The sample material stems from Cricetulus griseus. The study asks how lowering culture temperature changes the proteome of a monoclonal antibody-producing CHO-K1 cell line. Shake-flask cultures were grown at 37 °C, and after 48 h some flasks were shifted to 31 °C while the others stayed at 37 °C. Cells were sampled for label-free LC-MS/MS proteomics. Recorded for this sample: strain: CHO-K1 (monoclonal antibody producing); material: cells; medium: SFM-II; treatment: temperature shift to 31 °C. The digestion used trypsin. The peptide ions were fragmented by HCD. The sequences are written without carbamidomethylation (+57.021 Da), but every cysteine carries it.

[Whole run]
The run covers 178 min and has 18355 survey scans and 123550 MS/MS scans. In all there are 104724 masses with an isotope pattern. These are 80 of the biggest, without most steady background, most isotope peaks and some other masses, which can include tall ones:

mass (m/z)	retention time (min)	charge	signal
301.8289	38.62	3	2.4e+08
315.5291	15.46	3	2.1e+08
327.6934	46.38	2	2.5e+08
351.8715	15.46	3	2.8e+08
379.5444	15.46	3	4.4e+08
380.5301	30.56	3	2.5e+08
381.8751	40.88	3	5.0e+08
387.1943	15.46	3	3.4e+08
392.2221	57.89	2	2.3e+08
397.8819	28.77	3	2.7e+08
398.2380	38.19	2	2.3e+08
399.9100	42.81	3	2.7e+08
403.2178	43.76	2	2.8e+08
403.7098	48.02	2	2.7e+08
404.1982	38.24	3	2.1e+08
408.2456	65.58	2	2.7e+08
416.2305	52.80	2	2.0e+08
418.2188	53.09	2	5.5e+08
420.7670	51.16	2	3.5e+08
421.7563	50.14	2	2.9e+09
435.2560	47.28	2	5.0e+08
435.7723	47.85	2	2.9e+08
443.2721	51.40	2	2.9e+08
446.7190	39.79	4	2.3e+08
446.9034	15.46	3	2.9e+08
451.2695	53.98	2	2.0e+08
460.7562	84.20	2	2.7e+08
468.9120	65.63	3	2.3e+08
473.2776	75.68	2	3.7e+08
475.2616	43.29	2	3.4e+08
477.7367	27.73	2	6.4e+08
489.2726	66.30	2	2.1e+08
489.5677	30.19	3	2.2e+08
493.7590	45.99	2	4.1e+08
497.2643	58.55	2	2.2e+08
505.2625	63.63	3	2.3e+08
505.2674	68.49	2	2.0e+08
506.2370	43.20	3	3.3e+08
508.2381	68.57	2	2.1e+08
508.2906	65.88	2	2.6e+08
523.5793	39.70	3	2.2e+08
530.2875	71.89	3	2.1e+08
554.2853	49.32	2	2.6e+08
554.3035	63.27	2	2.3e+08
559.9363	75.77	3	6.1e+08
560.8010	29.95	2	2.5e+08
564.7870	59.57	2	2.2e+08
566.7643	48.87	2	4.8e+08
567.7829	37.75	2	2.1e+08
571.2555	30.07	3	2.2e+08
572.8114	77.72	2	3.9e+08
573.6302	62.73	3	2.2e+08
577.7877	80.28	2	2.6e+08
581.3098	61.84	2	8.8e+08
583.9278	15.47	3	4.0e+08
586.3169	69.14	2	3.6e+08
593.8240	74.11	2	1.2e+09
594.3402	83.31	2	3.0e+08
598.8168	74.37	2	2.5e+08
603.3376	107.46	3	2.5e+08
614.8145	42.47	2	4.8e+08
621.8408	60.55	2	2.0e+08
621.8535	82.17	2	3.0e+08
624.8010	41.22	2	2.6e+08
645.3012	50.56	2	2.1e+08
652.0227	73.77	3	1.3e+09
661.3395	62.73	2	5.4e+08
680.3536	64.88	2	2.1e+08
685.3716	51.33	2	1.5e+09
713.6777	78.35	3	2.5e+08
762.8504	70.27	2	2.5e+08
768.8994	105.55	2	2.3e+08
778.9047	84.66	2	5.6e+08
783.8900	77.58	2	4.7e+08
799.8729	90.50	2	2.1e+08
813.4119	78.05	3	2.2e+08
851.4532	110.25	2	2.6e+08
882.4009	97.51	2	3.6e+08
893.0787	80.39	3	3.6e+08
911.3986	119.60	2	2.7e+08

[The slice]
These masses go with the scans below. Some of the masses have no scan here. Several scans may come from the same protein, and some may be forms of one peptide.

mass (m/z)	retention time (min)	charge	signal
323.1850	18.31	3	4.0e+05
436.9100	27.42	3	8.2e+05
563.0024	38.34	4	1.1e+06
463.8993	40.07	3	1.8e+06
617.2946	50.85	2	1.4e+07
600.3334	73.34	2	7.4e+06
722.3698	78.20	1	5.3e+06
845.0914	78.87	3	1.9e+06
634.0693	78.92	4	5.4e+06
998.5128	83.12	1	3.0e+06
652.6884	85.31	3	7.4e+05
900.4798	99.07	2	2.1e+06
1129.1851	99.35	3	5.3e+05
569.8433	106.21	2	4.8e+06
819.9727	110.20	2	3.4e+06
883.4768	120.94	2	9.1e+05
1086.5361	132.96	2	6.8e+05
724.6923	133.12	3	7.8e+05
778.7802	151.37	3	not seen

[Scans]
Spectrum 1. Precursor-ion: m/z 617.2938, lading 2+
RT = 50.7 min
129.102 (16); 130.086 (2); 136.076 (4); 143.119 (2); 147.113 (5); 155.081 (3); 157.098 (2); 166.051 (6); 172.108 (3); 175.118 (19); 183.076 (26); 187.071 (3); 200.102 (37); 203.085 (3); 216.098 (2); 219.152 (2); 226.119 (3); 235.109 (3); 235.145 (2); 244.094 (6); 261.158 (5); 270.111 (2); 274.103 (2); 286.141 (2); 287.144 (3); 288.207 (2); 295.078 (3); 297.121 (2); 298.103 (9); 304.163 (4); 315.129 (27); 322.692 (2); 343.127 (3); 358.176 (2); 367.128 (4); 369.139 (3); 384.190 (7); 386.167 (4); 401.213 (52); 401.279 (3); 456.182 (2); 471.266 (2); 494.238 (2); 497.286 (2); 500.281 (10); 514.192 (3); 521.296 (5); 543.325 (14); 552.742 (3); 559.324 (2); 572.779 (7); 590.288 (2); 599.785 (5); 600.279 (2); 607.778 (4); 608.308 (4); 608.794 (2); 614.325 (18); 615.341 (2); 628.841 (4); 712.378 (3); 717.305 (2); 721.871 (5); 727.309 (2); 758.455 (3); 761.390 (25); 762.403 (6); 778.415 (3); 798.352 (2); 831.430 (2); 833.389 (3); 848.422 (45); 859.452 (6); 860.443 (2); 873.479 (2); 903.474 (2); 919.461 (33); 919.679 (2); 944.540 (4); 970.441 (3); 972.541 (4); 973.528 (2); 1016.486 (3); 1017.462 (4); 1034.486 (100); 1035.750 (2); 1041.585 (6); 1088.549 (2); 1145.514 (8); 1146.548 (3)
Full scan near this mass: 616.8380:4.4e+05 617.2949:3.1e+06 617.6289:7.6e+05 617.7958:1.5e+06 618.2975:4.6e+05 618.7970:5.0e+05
Proposed peptide: AQDASFNVPER
How sure: confident, 99%
Fragment ions: [(172.108, "a2"), (175.118, "y1"), (183.076, "b2-NH3"), (187.071, "int(DA)"), (200.102, "b2"), (216.098, "int(QD-CO)"), (235.109, "int(SF)"), (244.094, "int(QD)"), (274.103, "int(DAS)"), (297.121, "b3-H2O"), (298.103, "b3-NH3"), (304.163, "y2"), (315.129, "b3"), (369.139, "b4-NH3"), (384.190, "y3-NH3"), (386.167, "b4"), (401.213, "y3"), (500.281, "y4"), (614.325, "y5"), (761.390, "y6"), (848.422, "y7"), (919.461, "y8"), (1016.486, "y9-H2O"), (1017.462, "y9-NH3"), (1034.486, "y9"), (1145.514, "y10-NH3")]

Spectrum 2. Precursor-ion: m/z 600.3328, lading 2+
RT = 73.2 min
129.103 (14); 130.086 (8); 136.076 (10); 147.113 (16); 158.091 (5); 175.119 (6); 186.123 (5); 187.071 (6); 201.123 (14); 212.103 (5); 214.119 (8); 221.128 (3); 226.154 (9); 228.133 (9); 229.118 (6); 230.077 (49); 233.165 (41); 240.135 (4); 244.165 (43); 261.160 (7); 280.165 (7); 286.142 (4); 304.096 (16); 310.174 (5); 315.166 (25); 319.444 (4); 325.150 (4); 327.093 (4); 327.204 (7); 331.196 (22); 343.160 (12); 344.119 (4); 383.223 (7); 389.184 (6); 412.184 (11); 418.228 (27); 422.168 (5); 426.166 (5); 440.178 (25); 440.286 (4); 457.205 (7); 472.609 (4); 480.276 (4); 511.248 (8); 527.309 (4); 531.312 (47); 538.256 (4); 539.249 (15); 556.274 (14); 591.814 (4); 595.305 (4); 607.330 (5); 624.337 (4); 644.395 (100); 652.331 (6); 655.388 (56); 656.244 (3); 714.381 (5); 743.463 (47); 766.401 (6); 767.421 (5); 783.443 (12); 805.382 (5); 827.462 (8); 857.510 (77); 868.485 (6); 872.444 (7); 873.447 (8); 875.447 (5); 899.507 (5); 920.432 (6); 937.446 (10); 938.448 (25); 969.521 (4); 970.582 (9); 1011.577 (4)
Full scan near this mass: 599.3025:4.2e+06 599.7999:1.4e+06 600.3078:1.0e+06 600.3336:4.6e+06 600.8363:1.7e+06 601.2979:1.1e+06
Proposed peptide: GGDLNVILSSPK
How sure: confident, 99%
Fragment ions: [(129.103, "y1-H2O"), (130.086, "y1-NH3"), (147.113, "y1"), (186.123, "int(NV-CO)"), (201.123, "int(LS)"), (214.119, "int(NV)"), (226.154, "y2-H2O"), (228.133, "int(LN)"), (229.118, "int(DL)"), (230.077, "b3"), (244.165, "y2"), (286.142, "int(GDL)"), (315.166, "a4"), (325.150, "b4-H2O"), (327.204, "int(LNV)"), (331.196, "y3"), (343.160, "b4"), (418.228, "y4"), (440.178, "b5-NH3"), (440.286, "int(LNVI)"), (457.205, "b5"), (531.312, "y5"), (538.256, "b6-H2O"), (539.249, "b6-NH3"), (556.274, "b6"), (591.814, "p-NH3 2+"), (644.395, "y6"), (652.331, "b7-NH3"), (743.463, "y7"), (857.510, "y8"), (970.582, "y9")]

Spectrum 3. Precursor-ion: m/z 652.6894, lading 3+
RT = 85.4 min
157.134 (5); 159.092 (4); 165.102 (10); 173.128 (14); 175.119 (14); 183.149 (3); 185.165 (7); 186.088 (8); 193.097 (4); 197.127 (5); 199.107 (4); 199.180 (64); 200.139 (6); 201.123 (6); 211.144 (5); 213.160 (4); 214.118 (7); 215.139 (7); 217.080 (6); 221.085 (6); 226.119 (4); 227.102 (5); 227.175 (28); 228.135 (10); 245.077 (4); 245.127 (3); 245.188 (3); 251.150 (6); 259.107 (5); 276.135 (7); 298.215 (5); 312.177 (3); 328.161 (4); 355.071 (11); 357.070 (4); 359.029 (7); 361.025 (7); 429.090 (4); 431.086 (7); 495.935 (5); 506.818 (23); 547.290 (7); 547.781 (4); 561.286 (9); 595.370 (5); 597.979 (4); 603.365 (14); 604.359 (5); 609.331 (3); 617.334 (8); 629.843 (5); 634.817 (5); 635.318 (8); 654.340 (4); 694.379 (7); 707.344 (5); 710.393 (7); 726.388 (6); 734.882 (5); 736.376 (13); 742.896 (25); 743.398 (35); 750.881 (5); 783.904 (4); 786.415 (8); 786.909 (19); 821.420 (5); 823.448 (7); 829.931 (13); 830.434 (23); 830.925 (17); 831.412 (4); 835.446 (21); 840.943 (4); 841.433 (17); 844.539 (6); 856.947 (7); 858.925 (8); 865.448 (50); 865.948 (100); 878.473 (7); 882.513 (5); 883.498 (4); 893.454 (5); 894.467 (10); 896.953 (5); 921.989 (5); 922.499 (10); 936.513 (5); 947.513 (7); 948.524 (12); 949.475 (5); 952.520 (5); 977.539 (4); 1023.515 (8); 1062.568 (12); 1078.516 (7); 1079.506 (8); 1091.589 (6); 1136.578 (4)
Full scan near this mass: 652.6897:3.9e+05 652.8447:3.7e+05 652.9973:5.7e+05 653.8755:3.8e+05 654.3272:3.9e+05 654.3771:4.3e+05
Proposed peptide: IIASSPEMDLPTVSALRR
How sure: confident, 99%
Fragment ions: [(175.119, "y1"), (199.180, "a2"), (227.175, "b2"), (298.215, "b3"), (506.818, "y9 2+"), (629.843, "y11 2+"), (694.379, "y12 2+"), (742.896, "y13 2+"), (743.398, "y13 2+ 13C"), (786.415, "y14 2+"), (821.420, "y15-NH3 2+"), (829.931, "y15 2+"), (830.434, "y15 2+ 13C"), (856.947, "y16-NH3 2+"), (865.448, "y16 2+"), (865.948, "y16 2+ 13C"), (882.513, "y8-NH3"), (921.989, "y17 2+"), (1136.578, "b11-H2O")]
Looks chimeric with: VNNVDFTNIIR (2+, m/z 652.84): b2 214.118, b3 328.161, y7 878.473, y8 977.539, y9 1091.589

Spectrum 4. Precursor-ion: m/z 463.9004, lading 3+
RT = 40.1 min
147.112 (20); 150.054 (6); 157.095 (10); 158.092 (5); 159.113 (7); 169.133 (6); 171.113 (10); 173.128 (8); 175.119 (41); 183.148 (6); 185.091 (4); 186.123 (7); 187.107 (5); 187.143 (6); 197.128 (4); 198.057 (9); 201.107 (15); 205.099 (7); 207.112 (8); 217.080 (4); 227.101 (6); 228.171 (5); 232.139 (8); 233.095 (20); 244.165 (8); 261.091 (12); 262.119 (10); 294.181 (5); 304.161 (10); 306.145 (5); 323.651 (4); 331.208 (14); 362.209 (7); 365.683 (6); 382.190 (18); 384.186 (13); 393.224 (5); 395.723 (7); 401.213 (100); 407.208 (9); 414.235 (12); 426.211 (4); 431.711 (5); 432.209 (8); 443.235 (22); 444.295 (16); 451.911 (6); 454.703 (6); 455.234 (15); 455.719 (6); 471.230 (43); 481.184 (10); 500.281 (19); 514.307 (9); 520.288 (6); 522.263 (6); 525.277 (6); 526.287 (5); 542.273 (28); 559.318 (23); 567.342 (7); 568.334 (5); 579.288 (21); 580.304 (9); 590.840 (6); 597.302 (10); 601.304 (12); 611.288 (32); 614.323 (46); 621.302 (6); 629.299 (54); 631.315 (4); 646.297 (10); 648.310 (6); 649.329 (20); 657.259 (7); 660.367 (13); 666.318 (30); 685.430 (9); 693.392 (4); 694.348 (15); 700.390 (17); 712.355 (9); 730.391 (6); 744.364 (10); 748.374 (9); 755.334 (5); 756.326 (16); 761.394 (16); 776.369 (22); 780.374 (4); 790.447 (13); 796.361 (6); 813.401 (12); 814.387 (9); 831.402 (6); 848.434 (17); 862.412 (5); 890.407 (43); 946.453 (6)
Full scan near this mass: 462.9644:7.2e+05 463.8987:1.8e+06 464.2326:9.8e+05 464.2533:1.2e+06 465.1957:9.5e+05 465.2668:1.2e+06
Relative to scan 1, this peptide measures about 156.11 Da heavier. Shared peaks include that scan's y1, y2, y3, y4, y5, y6 and y7. Shifted by that mass: that scan's b3 to 471.230 (b4 here), b4 to 542.273 (b5 here).
Proposed peptide: RAQDASFNVPER
How sure: confident, 99%
Fragment ions: [(158.092, "y1-NH3"), (169.133, "int(VP-CO)"), (175.119, "y1"), (197.128, "int(VP)"), (201.107, "y3 2+"), (227.101, "int(PE)"), (262.119, "int(FN)"), (304.161, "y2"), (306.145, "b6-H2O 2+"), (384.186, "y3-NH3"), (401.213, "y3"), (443.235, "a4"), (471.230, "b4"), (500.281, "y4"), (542.273, "b5"), (597.302, "y5-NH3"), (601.304, "a6"), (611.288, "b6-H2O"), (614.323, "y5"), (629.299, "b6"), (744.364, "y6-NH3"), (748.374, "a7"), (761.394, "y6"), (776.369, "b7"), (831.402, "y7-NH3"), (848.434, "y7"), (862.412, "a8"), (890.407, "b8")]

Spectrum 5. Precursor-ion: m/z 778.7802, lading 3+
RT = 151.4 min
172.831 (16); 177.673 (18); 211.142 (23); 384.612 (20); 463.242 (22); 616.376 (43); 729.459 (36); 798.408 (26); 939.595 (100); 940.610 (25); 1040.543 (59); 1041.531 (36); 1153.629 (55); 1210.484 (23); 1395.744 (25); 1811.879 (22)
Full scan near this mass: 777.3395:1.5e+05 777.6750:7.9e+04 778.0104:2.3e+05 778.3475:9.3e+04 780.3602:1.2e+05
Proposed peptide: (pyro)-QPEHPLILELLEPLLSIIQR
How sure: fairly confident, 90%
Fragment ions: [(211.142, "int(PL)"), (616.376, "y5"), (729.459, "y6"), (798.408, "b7"), (939.595, "y8"), (1040.543, "b9"), (1153.629, "b10"), (1395.744, "b12")]

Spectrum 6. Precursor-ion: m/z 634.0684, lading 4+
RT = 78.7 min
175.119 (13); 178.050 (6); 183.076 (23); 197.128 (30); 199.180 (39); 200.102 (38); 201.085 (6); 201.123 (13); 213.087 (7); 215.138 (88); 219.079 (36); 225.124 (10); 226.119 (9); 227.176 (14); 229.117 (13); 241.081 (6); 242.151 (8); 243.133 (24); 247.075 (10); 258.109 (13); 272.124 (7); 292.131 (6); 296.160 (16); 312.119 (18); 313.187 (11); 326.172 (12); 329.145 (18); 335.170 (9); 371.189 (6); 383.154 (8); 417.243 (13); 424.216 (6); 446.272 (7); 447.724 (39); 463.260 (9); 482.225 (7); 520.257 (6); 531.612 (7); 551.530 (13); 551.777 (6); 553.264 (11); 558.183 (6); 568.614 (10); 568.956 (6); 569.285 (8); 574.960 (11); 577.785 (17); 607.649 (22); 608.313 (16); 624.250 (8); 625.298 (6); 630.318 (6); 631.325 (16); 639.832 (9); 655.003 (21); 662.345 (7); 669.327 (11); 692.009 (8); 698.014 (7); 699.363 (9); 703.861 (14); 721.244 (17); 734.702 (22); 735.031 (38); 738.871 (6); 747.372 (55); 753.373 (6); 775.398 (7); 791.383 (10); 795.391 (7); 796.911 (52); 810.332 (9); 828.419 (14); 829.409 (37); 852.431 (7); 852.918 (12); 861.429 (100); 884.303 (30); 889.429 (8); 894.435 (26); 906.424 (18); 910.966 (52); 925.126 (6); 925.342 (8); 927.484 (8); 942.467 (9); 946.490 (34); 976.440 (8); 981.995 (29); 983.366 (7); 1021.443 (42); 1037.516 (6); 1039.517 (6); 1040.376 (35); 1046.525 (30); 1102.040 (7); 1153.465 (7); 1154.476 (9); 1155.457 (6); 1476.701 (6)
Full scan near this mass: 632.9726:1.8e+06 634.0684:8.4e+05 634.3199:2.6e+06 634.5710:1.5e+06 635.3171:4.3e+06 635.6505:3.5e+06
Proposed peptide: EIAQEAAVEVSQLRDPQHDLER
How sure: confident, 99%
Fragment ions: [(175.119, "y1"), (183.076, "int(EA-H2O)"), (200.102, "int(AQ)"), (201.085, "int(EA)"), (201.123, "int(VE-CO)"), (213.087, "int(DP)"), (215.138, "a2"), (225.124, "b2-H2O"), (226.119, "int(PQ)"), (229.117, "int(VE)"), (242.151, "int(QL)"), (243.133, "b2"), (258.109, "int(QE)"), (272.124, "int(EAA)"), (296.160, "b3-H2O"), (313.187, "int(IAQ)"), (329.145, "int(AQE)"), (335.170, "y5 2+"), (371.189, "int(EAAV)"), (417.243, "y3"), (424.216, "b4-H2O"), (447.724, "y7 2+"), (531.612, "y13 3+"), (553.264, "b5-H2O"), (607.649, "y15 3+"), (631.325, "y16 3+"), (639.832, "y10 2+"), (655.003, "y17 3+"), (669.327, "y5"), (698.014, "y18 3+"), (703.861, "y11 2+"), (738.871, "y12-NH3 2+"), (747.372, "y12 2+"), (795.391, "b8-NH3"), (796.911, "y13 2+"), (852.431, "y14-H2O 2+"), (852.918, "y14-NH3 2+"), (861.429, "y14 2+"), (894.435, "y7"), (910.966, "y15 2+"), (946.490, "y16 2+"), (981.995, "y17 2+"), (1037.516, "y18-H2O 2+"), (1046.525, "y18 2+"), (1102.040, "y19-NH3 2+"), (1476.701, "y12-NH3")]

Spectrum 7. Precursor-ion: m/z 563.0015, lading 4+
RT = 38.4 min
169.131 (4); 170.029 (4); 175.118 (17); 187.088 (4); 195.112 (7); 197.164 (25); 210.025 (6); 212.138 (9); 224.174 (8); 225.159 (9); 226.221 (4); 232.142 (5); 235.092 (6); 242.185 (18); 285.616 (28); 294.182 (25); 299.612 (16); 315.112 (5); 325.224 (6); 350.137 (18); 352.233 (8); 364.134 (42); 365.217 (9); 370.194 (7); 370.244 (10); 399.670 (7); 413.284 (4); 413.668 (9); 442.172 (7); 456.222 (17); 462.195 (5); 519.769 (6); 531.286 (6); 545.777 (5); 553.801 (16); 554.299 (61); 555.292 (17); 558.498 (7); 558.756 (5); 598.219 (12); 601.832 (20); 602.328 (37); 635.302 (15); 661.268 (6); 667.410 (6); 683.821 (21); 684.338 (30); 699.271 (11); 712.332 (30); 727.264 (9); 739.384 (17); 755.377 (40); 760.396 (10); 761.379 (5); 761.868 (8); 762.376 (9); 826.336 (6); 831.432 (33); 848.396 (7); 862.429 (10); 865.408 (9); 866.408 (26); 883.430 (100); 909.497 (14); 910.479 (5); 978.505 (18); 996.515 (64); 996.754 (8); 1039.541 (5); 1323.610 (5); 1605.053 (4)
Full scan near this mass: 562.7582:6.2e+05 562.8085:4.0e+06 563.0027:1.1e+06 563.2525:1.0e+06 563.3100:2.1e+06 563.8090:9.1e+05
Proposed peptide: HYCHEVGPCAEGLHAQVER
How sure: confident, 99%
Fragment ions: [(175.118, "y1"), (299.612, "b4 2+"), (315.112, "int(GPC)"), (364.134, "b5 2+"), (370.194, "y6 2+"), (413.668, "b6 2+"), (442.172, "b7 2+"), (456.222, "y12 3+"), (519.769, "y9 2+"), (531.286, "y4"), (555.292, "y10 2+"), (558.498, "p-H2O 4+"), (558.756, "p-NH3 4+"), (598.219, "b4"), (602.328, "y5"), (635.302, "y11 2+"), (683.821, "y12 2+"), (699.271, "b12 2+"), (712.332, "y13 2+"), (727.264, "b5"), (739.384, "y6"), (761.868, "y14 2+"), (762.376, "y14 2+ 13C"), (826.336, "b6"), (909.497, "y8")]
Looks chimeric with: KIQASTMAFK (2+, m/z 562.81): b2 242.185, y2 294.182, y3 365.217, b3 370.244, y6 684.338, y7 755.377, b7 760.396, b8 831.432, y8 883.430, b9 978.505, y9 996.515

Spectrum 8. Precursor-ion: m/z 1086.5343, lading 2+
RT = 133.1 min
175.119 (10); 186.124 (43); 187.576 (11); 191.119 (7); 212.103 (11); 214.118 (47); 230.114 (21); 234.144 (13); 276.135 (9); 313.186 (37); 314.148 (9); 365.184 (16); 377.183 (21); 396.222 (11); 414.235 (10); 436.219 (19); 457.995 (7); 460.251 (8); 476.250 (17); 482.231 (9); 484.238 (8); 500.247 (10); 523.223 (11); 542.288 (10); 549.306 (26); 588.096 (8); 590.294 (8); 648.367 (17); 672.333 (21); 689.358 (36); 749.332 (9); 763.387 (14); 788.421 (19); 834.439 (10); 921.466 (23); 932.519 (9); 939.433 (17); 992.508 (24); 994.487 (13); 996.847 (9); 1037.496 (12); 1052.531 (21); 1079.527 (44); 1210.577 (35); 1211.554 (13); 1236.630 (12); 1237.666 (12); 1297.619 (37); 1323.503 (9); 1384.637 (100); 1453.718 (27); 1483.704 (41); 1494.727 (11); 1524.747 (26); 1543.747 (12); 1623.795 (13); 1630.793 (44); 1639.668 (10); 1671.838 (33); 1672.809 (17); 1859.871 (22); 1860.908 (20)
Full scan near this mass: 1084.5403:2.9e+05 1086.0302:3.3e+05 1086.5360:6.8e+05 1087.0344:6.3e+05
Proposed peptide: NVVTQFVSSMSASADVLAMSK
How sure: confident, 99%
Fragment ions: [(186.124, "a2"), (212.103, "int(TQ-H2O)"), (214.118, "b2"), (230.114, "int(TQ)"), (234.144, "y2"), (276.135, "int(QF)"), (313.186, "b3"), (365.184, "y3"), (377.183, "int(TQF)"), (396.222, "b4-H2O"), (414.235, "b4"), (436.219, "y4"), (476.250, "int(VTQF)"), (542.288, "b5"), (549.306, "y5"), (648.367, "y6"), (672.333, "b6-NH3"), (689.358, "b6"), (763.387, "y7"), (788.421, "b7"), (834.439, "y8"), (921.466, "y9"), (992.508, "y10"), (1079.527, "y11"), (1210.577, "y12"), (1297.619, "y13"), (1384.637, "y14"), (1483.704, "y15"), (1623.795, "b16"), (1630.793, "y16"), (1859.871, "y18")]

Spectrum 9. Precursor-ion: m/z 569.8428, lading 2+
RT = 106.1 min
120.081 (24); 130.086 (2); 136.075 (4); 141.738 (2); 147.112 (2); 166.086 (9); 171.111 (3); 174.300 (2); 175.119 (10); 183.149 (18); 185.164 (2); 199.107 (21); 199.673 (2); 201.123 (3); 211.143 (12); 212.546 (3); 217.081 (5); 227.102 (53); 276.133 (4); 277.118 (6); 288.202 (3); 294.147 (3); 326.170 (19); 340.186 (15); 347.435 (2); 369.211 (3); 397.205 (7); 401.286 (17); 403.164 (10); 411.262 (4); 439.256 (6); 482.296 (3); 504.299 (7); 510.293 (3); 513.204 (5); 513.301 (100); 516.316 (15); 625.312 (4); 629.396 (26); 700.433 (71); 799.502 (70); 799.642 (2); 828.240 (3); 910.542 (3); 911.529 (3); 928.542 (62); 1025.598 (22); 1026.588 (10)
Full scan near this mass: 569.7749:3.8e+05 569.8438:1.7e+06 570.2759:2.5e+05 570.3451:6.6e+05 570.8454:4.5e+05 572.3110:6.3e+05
Proposed peptide: LPEVALDLLR
How sure: confident, 99%
Fragment ions: [(171.111, "int(VA)"), (175.119, "y1"), (183.149, "a2"), (199.107, "int(PE-CO)"), (211.143, "b2"), (227.102, "int(PE)"), (288.202, "y2"), (326.170, "int(PEV)"), (340.186, "b3"), (397.205, "int(PEVA)"), (401.286, "y3"), (411.262, "a4"), (439.256, "b4"), (482.296, "a5"), (504.299, "y9-H2O 2+"), (510.293, "b5"), (513.301, "y9 2+"), (516.316, "y4"), (629.396, "y5"), (700.433, "y6"), (799.502, "y7"), (910.542, "y8-H2O"), (928.542, "y8"), (1025.598, "y9")]

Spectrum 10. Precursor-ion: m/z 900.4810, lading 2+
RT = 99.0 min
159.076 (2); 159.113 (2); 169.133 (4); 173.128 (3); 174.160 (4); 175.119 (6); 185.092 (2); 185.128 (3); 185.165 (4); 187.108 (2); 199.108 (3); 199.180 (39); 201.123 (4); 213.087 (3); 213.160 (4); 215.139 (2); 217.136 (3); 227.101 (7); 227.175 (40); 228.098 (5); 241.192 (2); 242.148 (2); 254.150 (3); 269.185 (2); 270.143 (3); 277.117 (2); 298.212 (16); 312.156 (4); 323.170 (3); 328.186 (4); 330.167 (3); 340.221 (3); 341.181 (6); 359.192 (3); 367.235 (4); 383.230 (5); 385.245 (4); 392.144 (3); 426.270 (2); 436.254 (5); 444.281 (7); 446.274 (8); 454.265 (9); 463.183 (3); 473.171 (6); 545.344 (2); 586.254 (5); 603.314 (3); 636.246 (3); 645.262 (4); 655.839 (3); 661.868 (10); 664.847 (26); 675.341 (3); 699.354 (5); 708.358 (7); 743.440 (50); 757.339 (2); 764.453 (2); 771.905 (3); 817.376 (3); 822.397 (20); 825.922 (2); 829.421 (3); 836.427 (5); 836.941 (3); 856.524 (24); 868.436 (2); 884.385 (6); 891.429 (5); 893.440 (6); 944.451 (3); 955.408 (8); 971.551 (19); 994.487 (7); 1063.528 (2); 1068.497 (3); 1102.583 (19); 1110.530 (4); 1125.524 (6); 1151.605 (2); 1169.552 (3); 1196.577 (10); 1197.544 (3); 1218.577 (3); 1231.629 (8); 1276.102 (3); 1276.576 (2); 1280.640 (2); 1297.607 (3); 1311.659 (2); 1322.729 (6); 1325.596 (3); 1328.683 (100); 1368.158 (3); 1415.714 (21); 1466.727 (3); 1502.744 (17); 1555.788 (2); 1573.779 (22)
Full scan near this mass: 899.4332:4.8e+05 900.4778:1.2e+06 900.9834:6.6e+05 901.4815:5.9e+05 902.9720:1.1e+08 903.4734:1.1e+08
Against scan 3, this peptide measures about 156.10 Da lighter. Recurring here: that scan's b2, b3 and y1. Moved by the same mass, divided by the ion's charge: scan 3's y13 2+ to 664.847 (y12 2+ here), y14 2+ to 708.358 (y13 2+ here).
Proposed peptide: IIASSPEMDLPTVSALR
How sure: confident, 99%
Fragment ions: [(159.076, "int(AS)"), (159.113, "int(VS-CO)"), (173.128, "int(TV-CO)"), (175.119, "y1"), (185.092, "int(SP)"), (185.128, "int(IA)"), (187.108, "int(VS)"), (199.108, "int(PT)"), (199.180, "a2"), (201.123, "int(TV)"), (227.101, "int(PE)"), (227.175, "b2"), (298.212, "b3"), (359.192, "int(IASS)"), (367.235, "b4-H2O"), (385.245, "b4"), (446.274, "y4"), (454.265, "b5-H2O"), (473.171, "int(PEMD)"), (545.344, "y5"), (586.254, "int(PEMDL)"), (655.839, "y12-H2O 2+"), (664.847, "y12 2+"), (699.354, "y13-H2O 2+"), (708.358, "y13 2+"), (743.440, "y7"), (829.421, "b8"), (856.524, "y8"), (944.451, "b9"), (971.551, "y9"), (1102.583, "y10"), (1231.629, "y11"), (1311.659, "y12-NH3"), (1328.683, "y12"), (1415.714, "y13"), (1502.744, "y14"), (1555.788, "y15-H2O"), (1573.779, "y15")]

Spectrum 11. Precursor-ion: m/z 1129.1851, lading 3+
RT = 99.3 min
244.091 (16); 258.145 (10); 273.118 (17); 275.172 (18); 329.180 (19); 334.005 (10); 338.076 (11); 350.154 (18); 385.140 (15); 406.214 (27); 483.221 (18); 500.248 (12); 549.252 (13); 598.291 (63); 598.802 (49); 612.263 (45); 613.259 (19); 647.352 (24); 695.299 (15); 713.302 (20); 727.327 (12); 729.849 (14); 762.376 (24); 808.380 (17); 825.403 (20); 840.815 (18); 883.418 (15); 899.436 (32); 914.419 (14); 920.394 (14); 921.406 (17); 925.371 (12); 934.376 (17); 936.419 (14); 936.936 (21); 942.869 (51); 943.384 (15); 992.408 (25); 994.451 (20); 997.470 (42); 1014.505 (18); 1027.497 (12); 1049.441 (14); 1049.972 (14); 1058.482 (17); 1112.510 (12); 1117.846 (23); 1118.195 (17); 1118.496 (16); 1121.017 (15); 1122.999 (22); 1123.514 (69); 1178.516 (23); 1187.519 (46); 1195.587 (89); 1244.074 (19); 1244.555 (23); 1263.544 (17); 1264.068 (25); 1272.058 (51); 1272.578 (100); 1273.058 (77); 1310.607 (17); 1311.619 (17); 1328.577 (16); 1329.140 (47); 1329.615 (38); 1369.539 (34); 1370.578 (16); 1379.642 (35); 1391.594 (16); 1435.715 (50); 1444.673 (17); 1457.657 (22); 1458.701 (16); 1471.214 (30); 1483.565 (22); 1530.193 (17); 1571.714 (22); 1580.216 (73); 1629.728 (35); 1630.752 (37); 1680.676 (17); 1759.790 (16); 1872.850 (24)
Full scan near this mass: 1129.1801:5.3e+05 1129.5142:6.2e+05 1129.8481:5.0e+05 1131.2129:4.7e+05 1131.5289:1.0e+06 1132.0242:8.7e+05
Proposed peptide: QVTGNETLGLEEQDLEGDFDPAQHDQLMQK
How sure: fairly confident, 90%
Fragment ions: [(258.145, "y2-NH3"), (273.118, "int(TGN)"), (275.172, "y2"), (329.180, "b3"), (406.214, "y3"), (483.221, "b5-NH3"), (500.248, "b5"), (598.291, "y10 2+"), (612.263, "b6-NH3"), (647.352, "y5"), (713.302, "b7-NH3"), (762.376, "y6"), (825.403, "b8-H2O"), (883.418, "b9-NH3"), (899.436, "y7"), (936.419, "y16 2+"), (1027.497, "y8"), (1123.514, "p-NH3 3+"), (1178.516, "y20-NH3 2+"), (1195.587, "y10"), (1263.544, "y22-NH3 2+"), (1272.058, "y22 2+"), (1310.607, "y11"), (1311.619, "y11 13C"), (1457.657, "y12"), (1629.728, "y14")]

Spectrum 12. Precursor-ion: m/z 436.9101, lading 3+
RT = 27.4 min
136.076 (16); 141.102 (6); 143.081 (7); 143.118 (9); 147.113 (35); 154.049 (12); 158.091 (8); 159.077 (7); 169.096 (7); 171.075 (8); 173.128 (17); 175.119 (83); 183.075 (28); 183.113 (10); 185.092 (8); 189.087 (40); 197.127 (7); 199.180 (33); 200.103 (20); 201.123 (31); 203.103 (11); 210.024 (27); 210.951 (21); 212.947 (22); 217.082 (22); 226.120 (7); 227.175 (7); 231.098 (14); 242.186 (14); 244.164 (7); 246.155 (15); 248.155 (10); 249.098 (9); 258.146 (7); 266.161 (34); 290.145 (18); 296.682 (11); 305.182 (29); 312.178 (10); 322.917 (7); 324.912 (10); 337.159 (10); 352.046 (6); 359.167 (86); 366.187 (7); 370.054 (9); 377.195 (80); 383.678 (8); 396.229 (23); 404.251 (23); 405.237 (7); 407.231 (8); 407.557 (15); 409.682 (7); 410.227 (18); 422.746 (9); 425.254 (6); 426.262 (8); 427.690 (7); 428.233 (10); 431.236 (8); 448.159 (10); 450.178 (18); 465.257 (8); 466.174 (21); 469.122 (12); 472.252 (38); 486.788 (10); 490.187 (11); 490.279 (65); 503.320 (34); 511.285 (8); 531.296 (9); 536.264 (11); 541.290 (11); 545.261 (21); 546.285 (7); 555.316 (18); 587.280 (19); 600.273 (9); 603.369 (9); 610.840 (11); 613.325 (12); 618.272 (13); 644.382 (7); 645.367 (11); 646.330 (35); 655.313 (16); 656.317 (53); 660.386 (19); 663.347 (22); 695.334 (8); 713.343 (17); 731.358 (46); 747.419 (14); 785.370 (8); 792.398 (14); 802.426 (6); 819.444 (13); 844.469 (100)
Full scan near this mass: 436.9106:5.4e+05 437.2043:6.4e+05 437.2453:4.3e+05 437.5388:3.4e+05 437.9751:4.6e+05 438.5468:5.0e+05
Proposed peptide: AQHKPSGLIMAR
How sure: confident, 99%
Fragment ions: [(158.091, "y1-NH3"), (175.119, "y1"), (183.075, "b2-NH3"), (200.103, "b2"), (246.155, "y2"), (258.146, "int(SGL)"), (337.159, "b3"), (377.195, "y3"), (410.227, "b8 2+"), (431.236, "p-NH3 3+"), (465.257, "b4"), (486.788, "y9 2+"), (490.279, "y4"), (555.316, "y10 2+"), (603.369, "y5"), (610.840, "y11-NH3 2+"), (660.386, "y6"), (747.419, "y7"), (802.426, "b8-NH3"), (819.444, "b8"), (844.469, "y8")]

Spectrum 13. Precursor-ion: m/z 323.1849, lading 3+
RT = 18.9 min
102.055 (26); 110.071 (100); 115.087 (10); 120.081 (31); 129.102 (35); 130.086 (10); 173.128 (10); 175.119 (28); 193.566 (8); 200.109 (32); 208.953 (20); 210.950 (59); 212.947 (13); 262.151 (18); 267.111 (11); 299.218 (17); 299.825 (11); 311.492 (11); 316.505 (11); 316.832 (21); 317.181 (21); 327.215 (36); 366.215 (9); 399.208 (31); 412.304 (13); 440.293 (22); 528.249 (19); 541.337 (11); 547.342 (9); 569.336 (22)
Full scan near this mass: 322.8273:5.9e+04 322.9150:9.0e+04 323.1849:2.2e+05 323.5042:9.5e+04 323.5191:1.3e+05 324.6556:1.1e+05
Proposed peptide: RGLLEHSR
How sure: confident, 99%
Fragment ions: [(102.055, "imm. E"), (110.071, "imm. H"), (175.119, "y1"), (200.109, "y3 2+"), (262.151, "y2"), (267.111, "int(EH)"), (299.218, "a3"), (317.181, "p-H2O 3+"), (327.215, "b3"), (399.208, "y3"), (412.304, "a4"), (440.293, "b4"), (528.249, "y4"), (569.336, "b5")]

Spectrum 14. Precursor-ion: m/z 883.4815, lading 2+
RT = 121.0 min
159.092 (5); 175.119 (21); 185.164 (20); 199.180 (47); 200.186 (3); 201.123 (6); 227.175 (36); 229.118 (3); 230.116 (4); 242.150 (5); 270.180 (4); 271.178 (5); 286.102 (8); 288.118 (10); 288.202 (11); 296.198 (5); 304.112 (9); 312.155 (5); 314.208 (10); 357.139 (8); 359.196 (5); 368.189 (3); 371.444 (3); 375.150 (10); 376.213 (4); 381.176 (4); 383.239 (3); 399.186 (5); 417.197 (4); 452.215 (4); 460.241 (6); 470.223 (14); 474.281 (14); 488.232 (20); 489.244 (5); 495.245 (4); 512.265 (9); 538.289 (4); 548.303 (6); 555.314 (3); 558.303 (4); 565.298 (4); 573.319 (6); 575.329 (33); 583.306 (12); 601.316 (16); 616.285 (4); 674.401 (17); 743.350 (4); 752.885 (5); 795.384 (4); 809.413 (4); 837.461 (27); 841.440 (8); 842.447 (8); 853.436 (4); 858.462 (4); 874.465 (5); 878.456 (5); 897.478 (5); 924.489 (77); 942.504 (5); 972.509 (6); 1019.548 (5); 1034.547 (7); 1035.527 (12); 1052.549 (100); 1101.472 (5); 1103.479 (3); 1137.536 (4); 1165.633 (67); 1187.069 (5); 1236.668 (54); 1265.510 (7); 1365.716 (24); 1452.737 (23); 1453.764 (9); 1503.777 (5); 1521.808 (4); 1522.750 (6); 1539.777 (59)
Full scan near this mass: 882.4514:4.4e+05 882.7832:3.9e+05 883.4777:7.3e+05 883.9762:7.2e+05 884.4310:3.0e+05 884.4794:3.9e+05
Proposed peptide: LLSSEALQSYVTWLR
How sure: fairly confident, 90%
Fragment ions: [(159.092, "imm. W"), (175.119, "y1"), (199.180, "a2"), (201.123, "int(LS)"), (227.175, "b2"), (242.150, "int(LQ)"), (271.178, "y2-NH3"), (286.102, "int(SSE-H2O)"), (288.118, "int(SEA)"), (288.202, "y2"), (296.198, "b3-H2O"), (304.112, "int(SSE)"), (314.208, "b3"), (375.150, "int(SSEA)"), (417.197, "int(LSSE)"), (474.281, "y3"), (512.265, "b5-H2O"), (558.303, "y4-NH3"), (573.319, "a6"), (575.329, "y4"), (583.306, "b6-H2O"), (601.316, "b6"), (674.401, "y5"), (837.461, "y6"), (874.465, "p-H2O 2+"), (924.489, "y7"), (1034.547, "y8-H2O"), (1035.527, "y8-NH3"), (1052.549, "y8"), (1165.633, "y9"), (1236.668, "y10"), (1365.716, "y11"), (1452.737, "y12"), (1522.750, "y13-NH3"), (1539.777, "y13")]

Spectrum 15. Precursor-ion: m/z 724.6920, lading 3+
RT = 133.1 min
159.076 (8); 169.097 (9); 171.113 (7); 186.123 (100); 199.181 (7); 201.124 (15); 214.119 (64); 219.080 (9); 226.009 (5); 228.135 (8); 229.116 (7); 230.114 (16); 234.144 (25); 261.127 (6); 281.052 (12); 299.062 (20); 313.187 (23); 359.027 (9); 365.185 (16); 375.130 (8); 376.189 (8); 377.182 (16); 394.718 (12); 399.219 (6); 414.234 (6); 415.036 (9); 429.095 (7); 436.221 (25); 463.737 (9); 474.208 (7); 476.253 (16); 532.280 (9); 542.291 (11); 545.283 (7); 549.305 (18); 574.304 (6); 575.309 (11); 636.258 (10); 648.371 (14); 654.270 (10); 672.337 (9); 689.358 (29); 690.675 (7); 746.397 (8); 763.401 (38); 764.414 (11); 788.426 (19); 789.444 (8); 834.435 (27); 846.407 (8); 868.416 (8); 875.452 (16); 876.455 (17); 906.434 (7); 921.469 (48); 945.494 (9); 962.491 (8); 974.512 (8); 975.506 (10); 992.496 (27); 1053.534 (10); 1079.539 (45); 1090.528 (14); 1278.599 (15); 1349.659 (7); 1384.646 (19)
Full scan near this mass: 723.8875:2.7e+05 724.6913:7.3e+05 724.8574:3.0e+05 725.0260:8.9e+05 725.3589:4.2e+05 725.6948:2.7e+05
Same neutral mass as scan 8, in a different charge state and at about the same time. Shared peaks include that scan's y5, y6, y7, y8, y9, y10, y11 and y14.
Proposed peptide: NVVTQFVSSMSASADVLAMSK
How sure: confident, 99%
Fragment ions: [(159.076, "int(SA)"), (186.123, "a2"), (201.124, "int(VT)"), (214.119, "b2"), (219.080, "int(SM)"), (230.114, "int(TQ)"), (234.144, "y2"), (313.187, "b3"), (365.185, "y3"), (377.182, "int(TQF)"), (414.234, "b4"), (436.221, "y4"), (476.253, "int(VTQF)"), (532.280, "y5-NH3"), (542.291, "b5"), (549.305, "y5"), (648.371, "y6"), (672.337, "b6-NH3"), (689.358, "b6"), (763.401, "y7"), (788.426, "b7"), (834.435, "y8"), (875.452, "b8"), (876.455, "b8 13C"), (921.469, "y9"), (962.491, "b9"), (992.496, "y10"), (1079.539, "y11"), (1384.646, "y14")]

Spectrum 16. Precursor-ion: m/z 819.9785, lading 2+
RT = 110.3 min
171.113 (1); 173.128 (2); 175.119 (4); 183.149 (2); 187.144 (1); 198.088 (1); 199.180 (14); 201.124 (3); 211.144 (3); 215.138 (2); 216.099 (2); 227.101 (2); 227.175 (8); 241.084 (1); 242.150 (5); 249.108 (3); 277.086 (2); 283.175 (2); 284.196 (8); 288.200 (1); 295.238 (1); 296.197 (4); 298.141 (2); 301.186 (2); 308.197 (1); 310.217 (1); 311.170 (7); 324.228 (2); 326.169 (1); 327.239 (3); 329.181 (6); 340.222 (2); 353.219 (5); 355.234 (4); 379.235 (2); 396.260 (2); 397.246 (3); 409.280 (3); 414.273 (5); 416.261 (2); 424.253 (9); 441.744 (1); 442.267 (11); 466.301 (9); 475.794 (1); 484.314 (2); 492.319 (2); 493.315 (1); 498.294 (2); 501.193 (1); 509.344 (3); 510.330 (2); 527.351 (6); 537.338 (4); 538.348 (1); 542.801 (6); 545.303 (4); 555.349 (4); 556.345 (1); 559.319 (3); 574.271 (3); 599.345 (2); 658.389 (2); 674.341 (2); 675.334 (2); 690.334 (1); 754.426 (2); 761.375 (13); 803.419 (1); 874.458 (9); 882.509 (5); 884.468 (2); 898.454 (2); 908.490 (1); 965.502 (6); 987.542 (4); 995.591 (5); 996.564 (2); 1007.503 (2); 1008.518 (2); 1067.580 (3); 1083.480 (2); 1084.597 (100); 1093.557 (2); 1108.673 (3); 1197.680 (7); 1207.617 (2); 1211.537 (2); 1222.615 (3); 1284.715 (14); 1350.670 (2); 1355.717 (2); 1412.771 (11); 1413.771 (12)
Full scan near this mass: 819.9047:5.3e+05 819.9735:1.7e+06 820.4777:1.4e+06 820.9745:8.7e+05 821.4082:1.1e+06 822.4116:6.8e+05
Proposed peptide: LLGASLPLLSEEQLR
How sure: fairly confident, 90%
Fragment ions: [(171.113, "int(LG)"), (173.128, "int(SL-CO)"), (175.119, "y1"), (183.149, "int(LP-CO)"), (198.088, "int(GAS-H2O)"), (199.180, "a2"), (201.124, "int(SL)"), (211.144, "int(LP)"), (216.099, "int(GAS)"), (227.175, "b2"), (242.150, "int(QL)"), (284.196, "b3"), (288.200, "y2"), (324.228, "int(LPL)"), (327.239, "a4"), (329.181, "int(LGAS)"), (355.234, "b4"), (414.273, "a5"), (416.261, "y3"), (424.253, "b5-H2O"), (442.267, "b5"), (527.351, "a6"), (537.338, "b6-H2O"), (542.801, "y9 2+"), (545.303, "y4"), (555.349, "b6"), (599.345, "y10 2+"), (674.341, "y5"), (754.426, "y14-H2O 2+"), (761.375, "y6"), (874.458, "y7"), (987.542, "y8"), (1067.580, "y9-NH3"), (1084.597, "y9"), (1197.680, "y10"), (1284.715, "y11"), (1412.771, "y13"), (1413.771, "y13 13C")]
Looks chimeric with: LLREELQLLQEQGSYVGEVVR (3+, m/z 820.11): y5 559.319, y6 658.389, y9 965.502, b8 995.591, y10 1093.557, b9 1108.673, y12 1350.670

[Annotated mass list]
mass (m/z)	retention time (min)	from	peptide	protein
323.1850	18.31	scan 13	RGLLEHSR	Mybbp1a
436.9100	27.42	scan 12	AQHKPSGLIMAR	Map2k2
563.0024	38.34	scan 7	HYCHEVGPCAEGLHAQVER	Mybbp1a
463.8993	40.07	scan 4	RAQDASFNVPER	Mybbp1a
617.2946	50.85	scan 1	AQDASFNVPER	Mybbp1a
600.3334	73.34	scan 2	GGDLNVILSSPK	Mybbp1a
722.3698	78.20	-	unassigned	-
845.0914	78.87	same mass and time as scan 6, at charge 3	EIAQEAAVEVSQLRDPQHDLER	Cytochrome b-c1 complex subunit Rieske, mitochondrial (A0A8C2LKR8)
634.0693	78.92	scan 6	EIAQEAAVEVSQLRDPQHDLER	Cytochrome b-c1 complex subunit Rieske, mitochondrial (A0A8C2LKR8)
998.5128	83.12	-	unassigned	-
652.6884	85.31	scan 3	IIASSPEMDLPTVSALRR	Pycr2
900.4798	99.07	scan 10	IIASSPEMDLPTVSALR	Pycr2
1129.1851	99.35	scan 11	QVTGNETLGLEEQDLEGDFDPAQHDQLMQK	Kri1
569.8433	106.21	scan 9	LPEVALDLLR	Mybbp1a
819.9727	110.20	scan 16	LLGASLPLLSEEQLR	Mybbp1a
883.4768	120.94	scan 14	LLSSEALQSYVTWLR	Mybbp1a
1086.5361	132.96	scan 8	NVVTQFVSSMSASADVLAMSK	Cytochrome b-c1 complex subunit Rieske, mitochondrial (A0A8C2LKR8)
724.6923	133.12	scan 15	NVVTQFVSSMSASADVLAMSK	Cytochrome b-c1 complex subunit Rieske, mitochondrial (A0A8C2LKR8)
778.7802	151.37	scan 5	(pyro)-QPEHPLILELLEPLLSIIQR	Mybbp1a

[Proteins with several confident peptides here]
- Scans 1, 2, 4, 5, 7, 9, 13, 14 and 16: 9 peptides of Myb-binding protein 1A isoform X3 (Mybbp1a, A0A9J7GDD4). These scans cover residues 24-31, 201-212, 263-272, 307-321, 396-410, 431-442, 839-858 and 889-907 of its 1347 residues.
- Scans 3 and 10: 2 peptides of Pyrroline-5-carboxylate reductase (Pycr2, G3HV63). These scans cover residues 30-47 of its 320 residues.
- Scans 6, 8 and 15: 2 peptides of Cytochrome b-c1 complex subunit Rieske, mitochondrial (LOC100759002, A0A8C2LKR8). These scans cover residues 131-151 and 183-204 of its 274 residues.